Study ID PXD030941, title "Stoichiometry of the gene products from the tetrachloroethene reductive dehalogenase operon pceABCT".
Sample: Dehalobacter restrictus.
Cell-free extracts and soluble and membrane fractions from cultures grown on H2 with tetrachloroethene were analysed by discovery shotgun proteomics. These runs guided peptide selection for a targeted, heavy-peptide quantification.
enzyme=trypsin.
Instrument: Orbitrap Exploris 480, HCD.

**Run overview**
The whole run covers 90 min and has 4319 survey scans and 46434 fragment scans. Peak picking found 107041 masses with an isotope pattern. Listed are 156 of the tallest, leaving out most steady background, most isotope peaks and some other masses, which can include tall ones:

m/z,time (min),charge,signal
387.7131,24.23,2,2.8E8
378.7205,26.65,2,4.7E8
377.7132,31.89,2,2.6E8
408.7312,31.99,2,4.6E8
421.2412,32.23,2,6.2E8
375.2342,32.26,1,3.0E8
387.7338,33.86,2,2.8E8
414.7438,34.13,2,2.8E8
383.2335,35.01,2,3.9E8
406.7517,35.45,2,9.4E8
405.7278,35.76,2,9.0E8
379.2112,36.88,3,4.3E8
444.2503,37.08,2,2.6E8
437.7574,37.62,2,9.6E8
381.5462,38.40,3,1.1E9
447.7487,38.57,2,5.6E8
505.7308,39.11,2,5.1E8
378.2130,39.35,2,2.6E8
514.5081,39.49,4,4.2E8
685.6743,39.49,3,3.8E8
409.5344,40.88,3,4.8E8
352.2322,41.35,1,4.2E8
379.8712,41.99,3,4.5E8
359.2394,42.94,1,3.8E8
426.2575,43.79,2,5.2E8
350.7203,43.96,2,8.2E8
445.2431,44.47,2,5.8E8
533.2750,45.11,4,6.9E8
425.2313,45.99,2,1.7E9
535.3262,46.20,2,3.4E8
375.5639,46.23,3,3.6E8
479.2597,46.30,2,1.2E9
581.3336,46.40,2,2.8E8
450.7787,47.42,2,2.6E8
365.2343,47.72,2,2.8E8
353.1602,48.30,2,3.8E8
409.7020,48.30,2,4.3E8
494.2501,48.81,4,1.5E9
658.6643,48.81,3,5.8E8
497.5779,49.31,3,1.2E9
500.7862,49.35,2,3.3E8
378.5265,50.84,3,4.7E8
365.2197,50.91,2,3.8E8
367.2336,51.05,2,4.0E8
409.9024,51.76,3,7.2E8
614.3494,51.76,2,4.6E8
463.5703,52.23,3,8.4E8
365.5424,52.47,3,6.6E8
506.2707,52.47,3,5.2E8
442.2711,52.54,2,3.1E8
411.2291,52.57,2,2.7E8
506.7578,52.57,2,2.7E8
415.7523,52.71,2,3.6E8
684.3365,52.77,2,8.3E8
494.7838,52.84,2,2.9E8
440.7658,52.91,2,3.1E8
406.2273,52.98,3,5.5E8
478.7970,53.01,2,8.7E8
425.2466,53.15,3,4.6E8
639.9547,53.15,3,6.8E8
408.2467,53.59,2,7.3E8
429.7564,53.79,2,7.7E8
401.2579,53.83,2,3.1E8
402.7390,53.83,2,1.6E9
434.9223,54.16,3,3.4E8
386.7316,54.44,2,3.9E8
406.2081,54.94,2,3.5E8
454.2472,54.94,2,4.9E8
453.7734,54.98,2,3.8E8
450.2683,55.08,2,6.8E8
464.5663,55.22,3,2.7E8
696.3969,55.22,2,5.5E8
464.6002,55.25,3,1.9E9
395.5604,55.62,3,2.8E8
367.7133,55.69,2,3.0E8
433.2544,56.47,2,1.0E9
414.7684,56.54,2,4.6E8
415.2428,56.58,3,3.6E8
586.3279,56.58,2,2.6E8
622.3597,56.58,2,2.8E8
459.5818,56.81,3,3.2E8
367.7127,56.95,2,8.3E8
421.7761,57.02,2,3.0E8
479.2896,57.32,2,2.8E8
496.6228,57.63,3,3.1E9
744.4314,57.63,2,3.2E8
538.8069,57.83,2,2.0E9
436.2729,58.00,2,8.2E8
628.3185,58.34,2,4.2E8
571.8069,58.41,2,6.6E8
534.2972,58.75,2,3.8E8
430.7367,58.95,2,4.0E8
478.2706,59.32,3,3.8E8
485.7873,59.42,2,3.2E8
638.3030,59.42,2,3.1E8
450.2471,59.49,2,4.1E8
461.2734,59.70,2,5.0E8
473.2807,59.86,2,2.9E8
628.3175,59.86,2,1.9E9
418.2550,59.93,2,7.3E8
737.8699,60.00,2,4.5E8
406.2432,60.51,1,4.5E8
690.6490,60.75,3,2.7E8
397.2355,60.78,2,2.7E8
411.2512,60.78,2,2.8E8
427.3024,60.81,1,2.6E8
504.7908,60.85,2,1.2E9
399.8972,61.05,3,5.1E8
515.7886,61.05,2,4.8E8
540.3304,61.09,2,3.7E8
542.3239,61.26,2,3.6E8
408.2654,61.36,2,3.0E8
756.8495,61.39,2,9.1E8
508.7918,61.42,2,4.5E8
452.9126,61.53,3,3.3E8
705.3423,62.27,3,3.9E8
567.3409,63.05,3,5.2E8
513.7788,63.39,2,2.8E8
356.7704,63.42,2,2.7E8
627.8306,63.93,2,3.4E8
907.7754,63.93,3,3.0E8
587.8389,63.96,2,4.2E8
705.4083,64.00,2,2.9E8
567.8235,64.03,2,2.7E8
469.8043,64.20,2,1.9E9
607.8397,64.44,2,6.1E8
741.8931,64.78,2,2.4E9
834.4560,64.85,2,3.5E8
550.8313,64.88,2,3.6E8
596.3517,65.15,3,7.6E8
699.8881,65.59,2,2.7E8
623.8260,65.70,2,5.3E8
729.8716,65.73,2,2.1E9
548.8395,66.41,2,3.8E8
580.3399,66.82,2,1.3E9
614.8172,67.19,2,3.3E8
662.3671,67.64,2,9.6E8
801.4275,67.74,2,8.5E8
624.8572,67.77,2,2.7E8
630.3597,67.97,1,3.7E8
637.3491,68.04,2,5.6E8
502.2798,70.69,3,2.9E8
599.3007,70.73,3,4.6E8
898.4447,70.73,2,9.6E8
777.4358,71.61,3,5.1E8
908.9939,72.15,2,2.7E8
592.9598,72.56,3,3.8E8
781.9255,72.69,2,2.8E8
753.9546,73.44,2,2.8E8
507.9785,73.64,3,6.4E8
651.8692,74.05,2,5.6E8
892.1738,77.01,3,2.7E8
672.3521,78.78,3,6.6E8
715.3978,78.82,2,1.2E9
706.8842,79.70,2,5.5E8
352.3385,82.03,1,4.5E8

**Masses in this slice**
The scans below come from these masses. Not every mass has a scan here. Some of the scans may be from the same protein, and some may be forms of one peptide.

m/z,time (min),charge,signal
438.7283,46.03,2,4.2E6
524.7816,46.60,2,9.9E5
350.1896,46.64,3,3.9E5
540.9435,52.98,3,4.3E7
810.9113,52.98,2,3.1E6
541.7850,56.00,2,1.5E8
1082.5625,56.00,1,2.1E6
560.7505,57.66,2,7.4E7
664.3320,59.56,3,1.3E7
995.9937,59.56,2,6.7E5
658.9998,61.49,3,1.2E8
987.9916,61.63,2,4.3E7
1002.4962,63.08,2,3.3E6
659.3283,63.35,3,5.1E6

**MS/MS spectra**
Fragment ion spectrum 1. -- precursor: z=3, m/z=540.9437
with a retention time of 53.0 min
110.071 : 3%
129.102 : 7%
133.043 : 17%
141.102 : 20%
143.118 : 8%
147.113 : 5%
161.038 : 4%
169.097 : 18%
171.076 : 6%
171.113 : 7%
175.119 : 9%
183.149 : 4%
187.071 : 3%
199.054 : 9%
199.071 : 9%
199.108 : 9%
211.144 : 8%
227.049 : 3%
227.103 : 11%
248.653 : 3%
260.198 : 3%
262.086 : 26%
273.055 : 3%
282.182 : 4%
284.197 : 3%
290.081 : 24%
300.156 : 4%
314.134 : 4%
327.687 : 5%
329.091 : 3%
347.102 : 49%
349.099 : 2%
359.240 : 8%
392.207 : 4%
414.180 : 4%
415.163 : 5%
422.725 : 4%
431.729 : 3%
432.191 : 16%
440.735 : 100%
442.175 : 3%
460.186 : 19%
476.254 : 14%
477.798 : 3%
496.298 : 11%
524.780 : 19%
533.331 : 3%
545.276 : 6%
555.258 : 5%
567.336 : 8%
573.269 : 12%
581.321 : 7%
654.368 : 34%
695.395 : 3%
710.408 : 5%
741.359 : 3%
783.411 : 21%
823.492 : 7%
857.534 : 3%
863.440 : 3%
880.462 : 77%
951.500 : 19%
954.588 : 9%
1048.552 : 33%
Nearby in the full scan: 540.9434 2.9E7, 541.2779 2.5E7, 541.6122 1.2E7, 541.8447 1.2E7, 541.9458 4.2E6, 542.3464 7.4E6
Match: C(+57.02)EGILPAPESAHALR
Certainty: 99%
Protein: tryptophan synthase (GQ588_08295, A0A857DH23)
Assignments: 110.071 (imm H); 133.043 (a1); 141.102 (internal-PA-CO); 143.118 (internal-GI-CO); 169.097 (internal-PA); 171.113 (internal-GI); 175.119 (y1); 183.149 (internal-LP-CO); 187.071 (internal-EG); 199.108 (internal-PE-CO); 211.144 (internal-LP); 227.103 (internal-PE); 248.653 (y4^2); 262.086 (a2); 282.182 (internal-LPA); 284.197 (internal-GIL); 290.081 (b2); 300.156 (internal-EGI); 314.134 (internal-PES); 327.687 (y6^2); 329.091 (b3-H2O); 347.102 (b3); 359.240 (y3); 392.207 (y7^2); 431.729 (y8-H2O^2); 432.191 (a4); 440.735 (y8^2); 442.175 (b4-H2O); 460.186 (b4); 476.254 (y9^2); 496.298 (y4); 524.780 (y10^2); 545.276 (a5); 555.258 (b5-H2O); 567.336 (y5); 573.269 (b5); 581.321 (y11^2); 654.368 (y6); 741.359 (b7); 783.411 (y7); 863.440 (y8-NH3); 880.462 (y8); 951.500 (y9); 1048.552 (y10)

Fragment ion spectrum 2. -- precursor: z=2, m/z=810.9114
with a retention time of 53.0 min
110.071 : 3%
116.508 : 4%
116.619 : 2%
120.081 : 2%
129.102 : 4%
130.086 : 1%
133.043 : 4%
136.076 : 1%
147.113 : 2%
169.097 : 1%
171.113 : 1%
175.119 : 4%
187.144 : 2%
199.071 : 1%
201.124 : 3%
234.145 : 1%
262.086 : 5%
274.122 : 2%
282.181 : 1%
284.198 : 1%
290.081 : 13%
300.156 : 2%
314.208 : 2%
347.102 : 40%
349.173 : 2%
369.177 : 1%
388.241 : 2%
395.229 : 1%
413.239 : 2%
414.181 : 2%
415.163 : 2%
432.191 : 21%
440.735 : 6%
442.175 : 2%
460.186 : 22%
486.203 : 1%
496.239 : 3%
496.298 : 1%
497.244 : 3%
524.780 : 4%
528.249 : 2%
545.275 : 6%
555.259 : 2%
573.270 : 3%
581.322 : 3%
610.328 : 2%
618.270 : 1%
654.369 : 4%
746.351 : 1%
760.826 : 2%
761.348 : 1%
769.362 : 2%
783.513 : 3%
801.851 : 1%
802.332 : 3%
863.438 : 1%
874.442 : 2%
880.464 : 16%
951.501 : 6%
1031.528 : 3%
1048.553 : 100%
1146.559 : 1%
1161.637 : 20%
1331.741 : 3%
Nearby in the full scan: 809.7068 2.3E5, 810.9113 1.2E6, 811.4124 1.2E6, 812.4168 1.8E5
Same neutral mass as scan 1, at another charge and at about the same time. The peaks in common include that scan's y4, y6, y8, y8^2, y9, y10, y10^2 and y11^2.
Match: C(+57.02)EGILPAPESAHALR
Certainty: 99%
Protein: tryptophan synthase (GQ588_08295, A0A857DH23)
Assignments: 110.071 (imm H); 133.043 (a1); 169.097 (internal-PA); 171.113 (internal-GI); 175.119 (y1); 262.086 (a2); 282.181 (internal-LPA); 284.198 (internal-GIL); 290.081 (b2); 300.156 (internal-EGI); 347.102 (b3); 413.239 (internal-EGIL); 432.191 (a4); 440.735 (y8^2); 442.175 (b4-H2O); 460.186 (b4); 496.298 (y4); 524.780 (y10^2); 545.275 (a5); 555.259 (b5-H2O); 573.270 (b5); 581.322 (y11^2); 654.369 (y6); 863.438 (y8-NH3); 880.464 (y8); 951.501 (y9); 1031.528 (y10-NH3); 1048.553 (y10); 1161.637 (y11); 1331.741 (y13)

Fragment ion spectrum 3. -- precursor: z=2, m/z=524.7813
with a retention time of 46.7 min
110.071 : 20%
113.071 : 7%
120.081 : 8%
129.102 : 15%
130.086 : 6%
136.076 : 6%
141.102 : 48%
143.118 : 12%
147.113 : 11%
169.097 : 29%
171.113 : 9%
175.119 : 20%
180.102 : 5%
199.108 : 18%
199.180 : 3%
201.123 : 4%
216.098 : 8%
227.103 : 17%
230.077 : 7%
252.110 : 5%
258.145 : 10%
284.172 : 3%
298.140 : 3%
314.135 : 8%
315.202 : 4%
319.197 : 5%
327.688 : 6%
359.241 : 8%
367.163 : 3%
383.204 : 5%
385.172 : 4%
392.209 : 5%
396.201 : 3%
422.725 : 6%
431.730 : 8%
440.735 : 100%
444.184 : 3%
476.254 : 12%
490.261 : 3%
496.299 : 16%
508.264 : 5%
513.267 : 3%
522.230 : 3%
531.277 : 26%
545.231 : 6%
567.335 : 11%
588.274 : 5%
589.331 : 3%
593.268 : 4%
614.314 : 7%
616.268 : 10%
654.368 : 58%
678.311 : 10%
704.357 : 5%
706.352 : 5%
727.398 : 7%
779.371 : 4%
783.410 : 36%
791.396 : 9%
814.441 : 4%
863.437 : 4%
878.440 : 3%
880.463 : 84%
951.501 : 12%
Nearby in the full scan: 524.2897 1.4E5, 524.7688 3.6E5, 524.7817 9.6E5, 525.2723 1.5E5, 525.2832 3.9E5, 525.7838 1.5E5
Against scan 2, this peptide measures about 572.26 Da lighter. Recurring here: that scan's y1, y4, y6, y8, y8^2 and y9.
Match: PAPESAHALR
Certainty: 99%
Protein: tryptophan synthase (GQ588_08295, A0A857DH23)
Assignments: 110.071 (imm H); 141.102 (a2); 169.097 (b2); 175.119 (y1); 199.108 (internal-PE-CO); 227.103 (internal-PE); 284.172 (y5^2); 298.140 (internal-APE); 314.135 (internal-PES); 327.688 (y6^2); 359.241 (y3); 383.204 (y7-H2O^2); 385.172 (internal-APES); 392.209 (y7^2); 431.730 (y8-H2O^2); 440.735 (y8^2); 476.254 (y9^2); 496.299 (y4); 522.230 (internal-PESAH); 567.335 (y5); 593.268 (internal-PESAHA); 654.368 (y6); 783.410 (y7); 863.437 (y8-NH3); 880.463 (y8); 951.501 (y9)

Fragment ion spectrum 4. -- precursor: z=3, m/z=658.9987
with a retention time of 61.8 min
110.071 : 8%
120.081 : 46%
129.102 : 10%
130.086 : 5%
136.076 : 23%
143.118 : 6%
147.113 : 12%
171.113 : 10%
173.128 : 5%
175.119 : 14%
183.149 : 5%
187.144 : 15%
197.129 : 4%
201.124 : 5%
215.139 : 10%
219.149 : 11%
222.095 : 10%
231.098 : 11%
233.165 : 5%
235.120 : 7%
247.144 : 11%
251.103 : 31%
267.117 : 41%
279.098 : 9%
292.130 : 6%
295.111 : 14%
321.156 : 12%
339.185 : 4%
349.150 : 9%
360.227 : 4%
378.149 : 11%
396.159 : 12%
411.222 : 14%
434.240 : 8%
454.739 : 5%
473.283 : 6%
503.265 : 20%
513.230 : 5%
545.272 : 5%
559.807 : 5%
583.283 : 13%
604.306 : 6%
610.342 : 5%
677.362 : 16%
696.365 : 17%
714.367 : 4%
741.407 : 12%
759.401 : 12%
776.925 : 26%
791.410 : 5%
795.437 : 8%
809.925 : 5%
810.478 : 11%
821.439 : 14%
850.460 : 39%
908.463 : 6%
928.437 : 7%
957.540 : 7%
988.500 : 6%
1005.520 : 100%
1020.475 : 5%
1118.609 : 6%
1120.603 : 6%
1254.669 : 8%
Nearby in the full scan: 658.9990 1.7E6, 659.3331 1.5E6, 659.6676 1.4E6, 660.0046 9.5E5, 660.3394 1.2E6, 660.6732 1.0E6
Match: MYTLGSGFIPSPNHAGGLR
Certainty: 99%
Protein: tryptophan synthase (GQ588_08295, A0A857DH23)
Assignments: 110.071 (imm H); 120.081 (imm F); 136.076 (imm Y); 143.118 (internal-LG-CO); 171.113 (internal-LG); 175.119 (y1); 187.144 (internal-TL-CO); 197.129 (internal-TL-H2O); 215.139 (internal-TL); 267.117 (a2); 292.130 (internal-SGF); 295.111 (b2); 349.150 (internal-GSGF); 378.149 (b3-H2O); 396.159 (b3); 411.222 (y8^2); 454.739 (y9^2); 473.283 (y5); 503.265 (y10^2); 559.807 (y11^2); 610.342 (y6); 696.365 (y14-H2O^2); 821.439 (y8); 908.463 (y9); 988.500 (y10-NH3); 1005.520 (y10); 1118.609 (y11)

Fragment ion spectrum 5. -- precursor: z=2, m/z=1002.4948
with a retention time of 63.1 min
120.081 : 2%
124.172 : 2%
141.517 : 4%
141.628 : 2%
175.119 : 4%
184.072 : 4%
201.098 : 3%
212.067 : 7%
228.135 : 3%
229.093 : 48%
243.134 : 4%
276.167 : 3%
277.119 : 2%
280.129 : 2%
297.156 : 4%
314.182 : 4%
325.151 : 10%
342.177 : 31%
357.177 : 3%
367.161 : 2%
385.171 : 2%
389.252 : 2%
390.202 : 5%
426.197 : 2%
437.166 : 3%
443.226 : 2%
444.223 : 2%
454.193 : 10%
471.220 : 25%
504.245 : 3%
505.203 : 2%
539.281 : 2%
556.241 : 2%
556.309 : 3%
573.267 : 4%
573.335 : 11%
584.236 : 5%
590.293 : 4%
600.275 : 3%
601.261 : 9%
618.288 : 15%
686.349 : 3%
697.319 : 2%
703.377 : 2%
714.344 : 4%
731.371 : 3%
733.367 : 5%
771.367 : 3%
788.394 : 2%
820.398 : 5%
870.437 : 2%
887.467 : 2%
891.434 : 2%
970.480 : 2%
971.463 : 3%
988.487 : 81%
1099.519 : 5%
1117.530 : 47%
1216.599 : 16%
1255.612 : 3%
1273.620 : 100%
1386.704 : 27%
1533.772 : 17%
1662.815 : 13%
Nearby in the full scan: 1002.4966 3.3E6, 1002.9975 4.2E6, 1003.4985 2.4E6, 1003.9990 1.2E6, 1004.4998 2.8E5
Match: NNIEFIGVEPASC(+57.02)PSLTR
Certainty: 99%
Protein: tryptophan synthase (GQ588_08295, A0A857DH23)
Assignments: 120.081 (imm F); 175.119 (y1); 201.098 (a2); 212.067 (b2-NH3); 228.135 (internal-NI); 229.093 (b2); 243.134 (internal-IE); 276.167 (y2); 277.119 (internal-EF); 314.182 (a3); 325.151 (b3-NH3); 342.177 (b3); 357.177 (internal-NIE); 385.171 (internal-EPAS); 389.252 (y3); 390.202 (internal-IEF); 443.226 (a4); 454.193 (b4-NH3); 471.220 (b4); 504.245 (internal-NIEF); 556.309 (y5-NH3); 573.335 (y5); 590.293 (a5); 600.275 (b5-H2O); 601.261 (b5-NH3); 618.288 (b5); 703.377 (a6); 714.344 (b6-NH3); 731.371 (b6); 733.367 (y6); 771.367 (b7-NH3); 788.394 (b7); 820.398 (y7); 870.437 (b8-NH3); 887.467 (b8); 891.434 (y8); 970.480 (y9-H2O); 971.463 (y9-NH3); 988.487 (y9); 1099.519 (y10-H2O); 1117.530 (y10); 1216.599 (y11); 1255.612 (y12-H2O); 1273.620 (y12); 1386.704 (y13); 1533.772 (y14); 1662.815 (y15)

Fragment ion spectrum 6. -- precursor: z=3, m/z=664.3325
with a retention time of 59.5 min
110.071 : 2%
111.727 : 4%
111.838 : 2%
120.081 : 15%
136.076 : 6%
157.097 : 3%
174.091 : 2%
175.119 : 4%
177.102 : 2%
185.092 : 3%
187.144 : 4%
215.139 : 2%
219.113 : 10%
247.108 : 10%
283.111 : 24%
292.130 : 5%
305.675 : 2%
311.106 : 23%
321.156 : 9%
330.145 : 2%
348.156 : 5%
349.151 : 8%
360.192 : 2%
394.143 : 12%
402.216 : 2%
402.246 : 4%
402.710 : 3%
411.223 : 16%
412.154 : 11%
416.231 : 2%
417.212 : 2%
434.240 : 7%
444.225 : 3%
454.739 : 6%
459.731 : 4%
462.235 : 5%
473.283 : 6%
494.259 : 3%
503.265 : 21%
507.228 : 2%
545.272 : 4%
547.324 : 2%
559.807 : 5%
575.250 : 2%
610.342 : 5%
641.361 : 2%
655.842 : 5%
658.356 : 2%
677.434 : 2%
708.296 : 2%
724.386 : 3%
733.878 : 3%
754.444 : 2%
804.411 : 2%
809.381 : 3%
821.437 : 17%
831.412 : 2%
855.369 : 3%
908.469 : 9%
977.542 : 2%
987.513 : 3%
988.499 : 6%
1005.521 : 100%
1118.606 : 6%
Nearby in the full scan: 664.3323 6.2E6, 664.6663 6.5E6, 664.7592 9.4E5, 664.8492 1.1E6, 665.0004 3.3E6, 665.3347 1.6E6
Relative to scan 4, the neutral mass is about 16.00 Da heavier. Shared peaks include that scan's y8, y8^2, y9, y9^2, y10, y10^2, y11 and y11^2. Moved by the same mass: scan 4's b2 to 311.106, b3 to 412.154.
Match: M(+15.99)YTLGSGFIPSPNHAGGLR
Certainty: 99%
Protein: tryptophan synthase (GQ588_08295, A0A857DH23)
Assignments: 110.071 (imm H); 120.081 (imm F); 136.076 (imm Y); 157.097 (internal-PS-CO); 175.119 (y1); 185.092 (internal-PS); 187.144 (internal-TL-CO); 215.139 (internal-TL); 247.108 (b2-CH4SO); 283.111 (a2); 292.130 (internal-SGF); 305.675 (y6^2); 311.106 (b2); 348.156 (b3-CH4SO); 349.151 (internal-GSGF); 394.143 (b3-H2O); 402.246 (y4); 402.710 (y8-NH3^2); 411.223 (y8^2); 412.154 (b3); 454.739 (y9^2); 473.283 (y5); 494.259 (y10-H2O^2); 503.265 (y10^2); 507.228 (b4-H2O); 559.807 (y11^2); 610.342 (y6); 708.296 (b7-H2O); 724.386 (y7); 733.878 (y15^2); 804.411 (y8-NH3); 809.381 (b8-CH4SO); 821.437 (y8); 855.369 (b8-H2O); 908.469 (y9); 987.513 (y10-H2O); 988.499 (y10-NH3); 1005.521 (y10); 1118.606 (y11)

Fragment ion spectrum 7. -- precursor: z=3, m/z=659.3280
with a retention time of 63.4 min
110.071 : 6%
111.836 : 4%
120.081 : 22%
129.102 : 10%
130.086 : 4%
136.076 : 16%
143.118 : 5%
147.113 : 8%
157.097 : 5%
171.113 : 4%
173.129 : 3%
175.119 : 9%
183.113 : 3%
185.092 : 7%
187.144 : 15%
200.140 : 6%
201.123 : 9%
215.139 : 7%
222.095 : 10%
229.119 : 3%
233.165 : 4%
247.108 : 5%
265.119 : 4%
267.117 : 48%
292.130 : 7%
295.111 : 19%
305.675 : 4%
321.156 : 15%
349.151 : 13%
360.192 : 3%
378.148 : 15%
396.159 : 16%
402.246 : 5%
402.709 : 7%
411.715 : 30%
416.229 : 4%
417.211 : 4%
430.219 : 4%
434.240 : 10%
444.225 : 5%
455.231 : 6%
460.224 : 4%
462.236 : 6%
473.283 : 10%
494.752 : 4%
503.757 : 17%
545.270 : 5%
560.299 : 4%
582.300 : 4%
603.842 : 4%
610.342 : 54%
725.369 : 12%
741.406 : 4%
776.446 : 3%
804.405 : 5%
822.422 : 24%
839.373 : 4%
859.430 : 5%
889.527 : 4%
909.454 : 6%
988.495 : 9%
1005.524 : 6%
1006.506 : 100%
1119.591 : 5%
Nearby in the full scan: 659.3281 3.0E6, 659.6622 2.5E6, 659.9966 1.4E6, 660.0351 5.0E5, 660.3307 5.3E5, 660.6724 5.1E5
Against scan 4, this peptide measures about 0.99 Da heavier. Shared peaks include that scan's b2, b3, y1, y5 and y6. Shifted by that mass, divided by the ion's charge: that scan's y8 to 822.422, y8^2 to 411.715, y9 to 909.454, y9^2 to 455.231, y10 to 1006.506.
Match: MYTLGSGFIPSPN(+0.98)HAGGLR
Certainty: 99%
Protein: tryptophan synthase (GQ588_08295, A0A857DH23)
Assignments: 110.071 (imm H); 120.081 (imm F); 136.076 (imm Y); 143.118 (internal-LG-CO); 157.097 (internal-PS-CO); 171.113 (internal-LG); 175.119 (y1); 185.092 (internal-PS); 187.144 (internal-TL-CO); 215.139 (internal-TL); 247.108 (internal-YT-H2O); 265.119 (internal-YT); 267.117 (a2); 292.130 (internal-SGF); 295.111 (b2); 305.675 (y6^2); 349.151 (internal-GSGF); 378.148 (b3-H2O); 396.159 (b3); 402.246 (y4); 411.715 (y8^2); 455.231 (y9^2); 473.283 (y5); 494.752 (y10-H2O^2); 503.757 (y10^2); 560.299 (y11^2); 610.342 (y6); 725.369 (y7); 822.422 (y8); 839.373 (b8-H2O); 909.454 (y9); 988.495 (y10-H2O); 1006.506 (y10); 1119.591 (y11)

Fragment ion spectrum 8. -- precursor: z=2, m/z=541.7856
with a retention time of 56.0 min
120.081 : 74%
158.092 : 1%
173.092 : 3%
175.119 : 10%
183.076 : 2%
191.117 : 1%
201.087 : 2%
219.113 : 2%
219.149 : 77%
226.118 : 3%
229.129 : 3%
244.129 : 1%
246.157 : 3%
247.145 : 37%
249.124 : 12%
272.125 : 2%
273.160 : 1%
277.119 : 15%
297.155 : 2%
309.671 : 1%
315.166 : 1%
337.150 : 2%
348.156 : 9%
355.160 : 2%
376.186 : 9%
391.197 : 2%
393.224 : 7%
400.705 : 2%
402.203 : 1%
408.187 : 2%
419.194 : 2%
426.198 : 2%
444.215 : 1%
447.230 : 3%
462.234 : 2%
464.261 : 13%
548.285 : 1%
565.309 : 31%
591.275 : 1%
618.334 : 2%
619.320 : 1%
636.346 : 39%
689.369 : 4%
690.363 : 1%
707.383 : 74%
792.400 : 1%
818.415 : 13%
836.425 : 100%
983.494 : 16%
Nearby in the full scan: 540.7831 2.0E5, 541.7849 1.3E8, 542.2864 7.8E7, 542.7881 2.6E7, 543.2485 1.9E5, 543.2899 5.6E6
Match: VFEAATAFAR
Certainty: 99%
Protein: tryptophan synthase (GQ588_08295, A0A857DH23)
Assignments: 120.081 (imm F); 158.092 (y1-NH3); 173.092 (internal-AT); 175.119 (y1); 183.076 (internal-EA-H2O); 191.117 (internal-AF-CO); 201.087 (internal-EA); 219.113 (internal-AF); 219.149 (a2); 226.118 (internal-AAT-H2O); 244.129 (internal-AAT); 246.157 (y2); 247.145 (b2); 249.124 (internal-FE-CO); 272.125 (internal-EAA); 277.119 (internal-FE); 309.671 (y6-H2O^2); 315.166 (internal-AATA); 348.156 (internal-FEA); 376.186 (b3); 391.197 (internal-ATAF); 393.224 (y3); 419.194 (internal-FEAA); 464.261 (y4); 548.285 (y5-NH3); 565.309 (y5); 618.334 (y6-H2O); 636.346 (y6); 689.369 (y7-H2O); 690.363 (y7-NH3); 707.383 (y7); 818.415 (y8-H2O); 836.425 (y8); 983.494 (y9)

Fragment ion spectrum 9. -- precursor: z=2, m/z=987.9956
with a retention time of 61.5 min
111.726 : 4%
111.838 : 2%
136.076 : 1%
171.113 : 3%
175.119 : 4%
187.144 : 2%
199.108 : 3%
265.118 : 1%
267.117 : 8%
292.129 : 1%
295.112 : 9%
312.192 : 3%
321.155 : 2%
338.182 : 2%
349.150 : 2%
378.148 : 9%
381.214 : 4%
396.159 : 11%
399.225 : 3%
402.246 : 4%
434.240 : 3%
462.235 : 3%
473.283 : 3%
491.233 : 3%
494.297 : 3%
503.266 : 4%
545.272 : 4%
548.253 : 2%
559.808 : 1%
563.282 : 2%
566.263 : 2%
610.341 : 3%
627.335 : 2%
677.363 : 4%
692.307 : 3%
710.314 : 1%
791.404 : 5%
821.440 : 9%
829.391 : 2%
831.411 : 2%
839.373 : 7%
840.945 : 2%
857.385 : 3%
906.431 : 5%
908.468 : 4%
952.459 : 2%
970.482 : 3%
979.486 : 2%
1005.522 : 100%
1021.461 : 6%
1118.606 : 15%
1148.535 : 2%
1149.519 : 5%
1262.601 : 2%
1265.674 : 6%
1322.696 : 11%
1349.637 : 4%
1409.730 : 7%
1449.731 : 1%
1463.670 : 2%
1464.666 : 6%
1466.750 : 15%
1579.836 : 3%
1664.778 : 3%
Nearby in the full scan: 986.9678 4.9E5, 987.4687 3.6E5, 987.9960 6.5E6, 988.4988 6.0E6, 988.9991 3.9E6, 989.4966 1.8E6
The same neutral mass as scan 4, in a different charge state and at about the same time. The peaks in common include that scan's y5, y6, y8, y9, y10, y10^2, y11 and y11^2.
Match: MYTLGSGFIPSPNHAGGLR
Certainty: 99%
Protein: tryptophan synthase (GQ588_08295, A0A857DH23)
Assignments: 136.076 (imm Y); 171.113 (internal-LG); 175.119 (y1); 265.118 (internal-YT); 267.117 (a2); 292.129 (internal-SGF); 295.112 (b2); 349.150 (internal-GSGF); 378.148 (b3-H2O); 396.159 (b3); 402.246 (y4); 473.283 (y5); 491.233 (b4-H2O); 503.266 (y10^2); 548.253 (b5-H2O); 559.808 (y11^2); 566.263 (b5); 610.341 (y6); 692.307 (b7-H2O); 710.314 (b7); 821.440 (y8); 829.391 (a8); 839.373 (b8-H2O); 840.945 (y17^2); 857.385 (b8); 908.468 (y9); 952.459 (b9-H2O); 979.486 (p-NH3^2); 1005.522 (y10); 1118.606 (y11); 1265.674 (y12); 1322.696 (y13); 1409.730 (y14); 1449.731 (y15-NH3); 1466.750 (y15); 1579.836 (y16)

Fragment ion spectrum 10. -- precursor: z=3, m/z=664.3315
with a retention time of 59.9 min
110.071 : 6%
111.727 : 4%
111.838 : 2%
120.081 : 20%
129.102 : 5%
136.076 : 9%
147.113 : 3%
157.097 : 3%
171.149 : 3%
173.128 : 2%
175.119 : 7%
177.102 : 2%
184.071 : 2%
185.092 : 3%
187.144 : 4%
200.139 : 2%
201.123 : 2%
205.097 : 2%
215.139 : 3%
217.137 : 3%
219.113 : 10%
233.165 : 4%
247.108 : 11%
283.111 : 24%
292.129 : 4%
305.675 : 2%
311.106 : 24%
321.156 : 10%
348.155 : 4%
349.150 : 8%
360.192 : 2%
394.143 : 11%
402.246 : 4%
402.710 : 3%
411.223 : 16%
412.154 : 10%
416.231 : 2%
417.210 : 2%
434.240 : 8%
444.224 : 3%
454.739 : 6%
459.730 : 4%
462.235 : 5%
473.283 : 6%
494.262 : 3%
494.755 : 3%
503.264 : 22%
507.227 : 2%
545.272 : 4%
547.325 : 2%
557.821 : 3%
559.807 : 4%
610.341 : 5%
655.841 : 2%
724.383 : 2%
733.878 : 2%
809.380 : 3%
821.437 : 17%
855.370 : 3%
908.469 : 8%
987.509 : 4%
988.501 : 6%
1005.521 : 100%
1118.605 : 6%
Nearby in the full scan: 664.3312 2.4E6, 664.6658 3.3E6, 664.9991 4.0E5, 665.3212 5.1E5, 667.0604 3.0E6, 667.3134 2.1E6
The same precursor as scan 6 and at about the same time. Shared peaks include scan 6's y8^2, y9, y9^2, y10, y10^2, y11, y11^2 and y15^2.
Match: M(+15.99)YTLGSGFIPSPNHAGGLR
Certainty: 99%
Protein: tryptophan synthase (GQ588_08295, A0A857DH23)
Assignments: 110.071 (imm H); 120.081 (imm F); 136.076 (imm Y); 157.097 (internal-PS-CO); 175.119 (y1); 177.102 (internal-GF-CO); 185.092 (internal-PS); 187.144 (internal-TL-CO); 205.097 (internal-GF); 215.139 (internal-TL); 247.108 (b2-CH4SO); 283.111 (a2); 292.129 (internal-SGF); 305.675 (y6^2); 311.106 (b2); 348.155 (b3-CH4SO); 349.150 (internal-GSGF); 394.143 (b3-H2O); 402.246 (y4); 402.710 (y8-NH3^2); 411.223 (y8^2); 412.154 (b3); 454.739 (y9^2); 473.283 (y5); 494.262 (y10-H2O^2); 494.755 (y10-NH3^2); 503.264 (y10^2); 507.227 (b4-H2O); 559.807 (y11^2); 610.341 (y6); 724.383 (y7); 733.878 (y15^2); 809.380 (b8-CH4SO); 821.437 (y8); 855.370 (b8-H2O); 908.469 (y9); 987.509 (y10-H2O); 988.501 (y10-NH3); 1005.521 (y10); 1118.605 (y11)

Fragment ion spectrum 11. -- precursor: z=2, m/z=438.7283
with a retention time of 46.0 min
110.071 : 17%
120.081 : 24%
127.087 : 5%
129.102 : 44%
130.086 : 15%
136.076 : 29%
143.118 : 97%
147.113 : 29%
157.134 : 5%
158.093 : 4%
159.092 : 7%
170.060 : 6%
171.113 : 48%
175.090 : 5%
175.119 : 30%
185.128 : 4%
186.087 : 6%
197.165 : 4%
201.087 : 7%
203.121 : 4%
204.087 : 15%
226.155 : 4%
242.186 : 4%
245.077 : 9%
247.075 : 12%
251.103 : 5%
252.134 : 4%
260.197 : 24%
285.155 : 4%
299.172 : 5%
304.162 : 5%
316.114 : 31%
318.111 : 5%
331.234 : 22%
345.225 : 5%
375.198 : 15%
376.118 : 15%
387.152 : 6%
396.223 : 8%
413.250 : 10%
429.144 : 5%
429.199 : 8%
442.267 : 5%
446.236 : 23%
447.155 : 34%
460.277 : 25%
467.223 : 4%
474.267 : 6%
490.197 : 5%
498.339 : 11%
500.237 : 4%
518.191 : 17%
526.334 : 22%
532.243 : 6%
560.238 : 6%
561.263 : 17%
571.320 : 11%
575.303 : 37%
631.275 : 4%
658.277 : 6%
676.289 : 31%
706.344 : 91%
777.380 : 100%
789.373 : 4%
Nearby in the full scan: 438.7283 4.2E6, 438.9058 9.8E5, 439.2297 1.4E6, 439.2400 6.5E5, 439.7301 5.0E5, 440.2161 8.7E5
Match: VAMDEALK
Certainty: 99%
Protein: tryptophan synthase (GQ588_08295, A0A857DH23)
Assignments: 129.102 (y1-H2O); 130.086 (y1-NH3); 143.118 (a2); 147.113 (y1); 157.134 (internal-AL-CO); 171.113 (b2); 185.128 (internal-AL); 201.087 (internal-EA); 242.186 (y2-H2O); 245.077 (internal-DE); 247.075 (internal-MD); 260.197 (y2); 316.114 (internal-DEA); 318.111 (internal-AMD); 331.234 (y3); 376.118 (internal-MDE); 429.199 (internal-DEAL); 442.267 (y4-H2O); 447.155 (internal-AMDE); 460.277 (y4); 575.303 (y5); 706.344 (y6); 777.380 (y7)
Likely co-fragmented peptide: VEHTIYPEAVR (3+), giving 175.119 (y1); 345.225 (y3); 467.223 (b4); 474.267 (y4); 571.320 (y5)

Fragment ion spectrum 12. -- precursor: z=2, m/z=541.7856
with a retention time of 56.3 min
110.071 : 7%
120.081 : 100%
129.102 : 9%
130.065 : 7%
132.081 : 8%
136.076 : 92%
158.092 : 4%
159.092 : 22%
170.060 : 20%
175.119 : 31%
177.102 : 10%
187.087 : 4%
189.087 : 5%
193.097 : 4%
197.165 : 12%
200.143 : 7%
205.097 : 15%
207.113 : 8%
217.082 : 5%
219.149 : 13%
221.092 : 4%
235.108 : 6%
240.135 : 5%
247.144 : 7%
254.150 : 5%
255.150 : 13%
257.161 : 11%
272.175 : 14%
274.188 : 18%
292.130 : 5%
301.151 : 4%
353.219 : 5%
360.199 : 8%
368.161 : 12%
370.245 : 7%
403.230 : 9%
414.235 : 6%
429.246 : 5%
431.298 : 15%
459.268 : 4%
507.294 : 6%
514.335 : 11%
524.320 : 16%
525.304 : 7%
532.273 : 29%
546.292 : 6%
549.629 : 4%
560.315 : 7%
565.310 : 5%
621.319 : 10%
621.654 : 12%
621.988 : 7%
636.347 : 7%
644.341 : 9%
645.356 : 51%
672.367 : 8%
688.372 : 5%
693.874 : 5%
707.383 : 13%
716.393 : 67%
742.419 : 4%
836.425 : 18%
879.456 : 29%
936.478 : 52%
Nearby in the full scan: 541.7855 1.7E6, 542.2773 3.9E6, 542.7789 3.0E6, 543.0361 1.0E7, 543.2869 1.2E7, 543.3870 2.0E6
The same precursor as scan 8 and at about the same time. The peaks in common include that scan's b2, y1, y5, y6, y7 and y8.
Match: VFEAATAFAR
Certainty: 99%
Protein: tryptophan synthase (GQ588_08295, A0A857DH23)
Assignments: 120.081 (imm F); 158.092 (y1-NH3); 175.119 (y1); 219.149 (a2); 247.144 (b2); 565.310 (y5); 636.347 (y6); 707.383 (y7); 836.425 (y8)
Likely co-fragmented peptide: FGYALEEVR (2+), giving 205.097 (b2); 274.188 (y2); 368.161 (b3); 403.230 (y3); 532.273 (y4); 645.356 (y5); 716.393 (y6); 879.456 (y7); 936.478 (y8)

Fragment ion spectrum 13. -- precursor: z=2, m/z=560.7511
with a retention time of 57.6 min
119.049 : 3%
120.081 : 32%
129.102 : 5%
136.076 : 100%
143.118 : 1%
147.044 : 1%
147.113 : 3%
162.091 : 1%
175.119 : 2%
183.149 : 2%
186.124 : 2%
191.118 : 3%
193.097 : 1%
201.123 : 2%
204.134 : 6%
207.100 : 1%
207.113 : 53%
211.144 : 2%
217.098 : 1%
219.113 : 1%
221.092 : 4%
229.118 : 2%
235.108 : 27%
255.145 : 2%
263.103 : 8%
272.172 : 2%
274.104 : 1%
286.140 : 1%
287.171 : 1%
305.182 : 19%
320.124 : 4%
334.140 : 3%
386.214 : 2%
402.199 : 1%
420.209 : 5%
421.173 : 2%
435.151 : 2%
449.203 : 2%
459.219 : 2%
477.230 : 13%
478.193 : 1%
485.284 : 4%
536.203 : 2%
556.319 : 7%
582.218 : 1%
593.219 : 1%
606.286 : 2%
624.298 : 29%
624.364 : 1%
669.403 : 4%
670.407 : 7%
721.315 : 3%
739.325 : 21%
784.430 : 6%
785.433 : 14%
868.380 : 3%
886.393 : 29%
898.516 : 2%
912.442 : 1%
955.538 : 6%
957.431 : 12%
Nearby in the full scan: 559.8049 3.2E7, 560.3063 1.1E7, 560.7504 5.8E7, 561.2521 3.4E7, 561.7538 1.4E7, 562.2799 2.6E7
Match: YAFDFGDTGK
Certainty: 99%
Protein: tryptophan synthase (GQ588_08295, A0A857DH23)
Assignments: 120.081 (imm F); 129.102 (y1-H2O); 136.076 (imm Y); 147.113 (y1); 186.124 (y2-H2O); 191.118 (internal-AF-CO); 204.134 (y2); 207.113 (a2); 217.098 (b2-H2O); 219.113 (internal-AF); 235.108 (b2); 263.103 (internal-FD); 274.104 (internal-GDT); 287.171 (y3-H2O); 305.182 (y3); 320.124 (internal-DFG); 334.140 (internal-AFD); 402.199 (y4-H2O); 420.209 (y4); 421.173 (internal-FGDT); 435.151 (internal-DFGD); 459.219 (y5-H2O); 477.230 (y5); 606.286 (y6-H2O); 624.298 (y6); 721.315 (y7-H2O); 739.325 (y7); 868.380 (y8-H2O); 886.393 (y8); 957.431 (y9)
Likely co-fragmented peptide: YGIDLAVNPR (2+), giving 175.119 (y1); 221.092 (b2); 272.172 (y2); 386.214 (y3); 449.203 (b4); 485.284 (y4); 556.319 (y5); 669.403 (y6); 784.430 (y7)

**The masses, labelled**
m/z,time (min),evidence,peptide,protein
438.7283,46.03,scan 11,VAMDEALK,tryptophan synthase (A0A857DH23)
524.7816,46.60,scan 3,PAPESAHALR,tryptophan synthase (A0A857DH23)
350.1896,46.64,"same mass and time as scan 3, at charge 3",PAPESAHALR,tryptophan synthase (A0A857DH23)
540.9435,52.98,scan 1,C(+57.02)EGILPAPESAHALR,tryptophan synthase (A0A857DH23)
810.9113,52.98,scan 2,C(+57.02)EGILPAPESAHALR,tryptophan synthase (A0A857DH23)
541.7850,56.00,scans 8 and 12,VFEAATAFAR,tryptophan synthase (A0A857DH23)
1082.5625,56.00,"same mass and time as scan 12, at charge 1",VFEAATAFAR,tryptophan synthase (A0A857DH23)
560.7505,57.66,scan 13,YAFDFGDTGK,tryptophan synthase (A0A857DH23)
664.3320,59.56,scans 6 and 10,M(+15.99)YTLGSGFIPSPNHAGGLR,tryptophan synthase (A0A857DH23)
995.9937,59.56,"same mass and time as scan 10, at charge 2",M(+15.99)YTLGSGFIPSPNHAGGLR,tryptophan synthase (A0A857DH23)
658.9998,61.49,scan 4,MYTLGSGFIPSPNHAGGLR,tryptophan synthase (A0A857DH23)
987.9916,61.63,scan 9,MYTLGSGFIPSPNHAGGLR,tryptophan synthase (A0A857DH23)
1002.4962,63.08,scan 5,NNIEFIGVEPASC(+57.02)PSLTR,tryptophan synthase (A0A857DH23)
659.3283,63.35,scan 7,MYTLGSGFIPSPN(+0.98)HAGGLR,tryptophan synthase (A0A857DH23)

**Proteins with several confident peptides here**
- Scans 1, 2, 3, 4, 5, 6, 7, 8, 9, 10, 11, 12 and 13: 7 peptides of tryptophan synthase (GQ588_08295, A0A857DH23). These scans cover residues 288-305, 308-317, 324-342 and 369-401 of its 456 residues.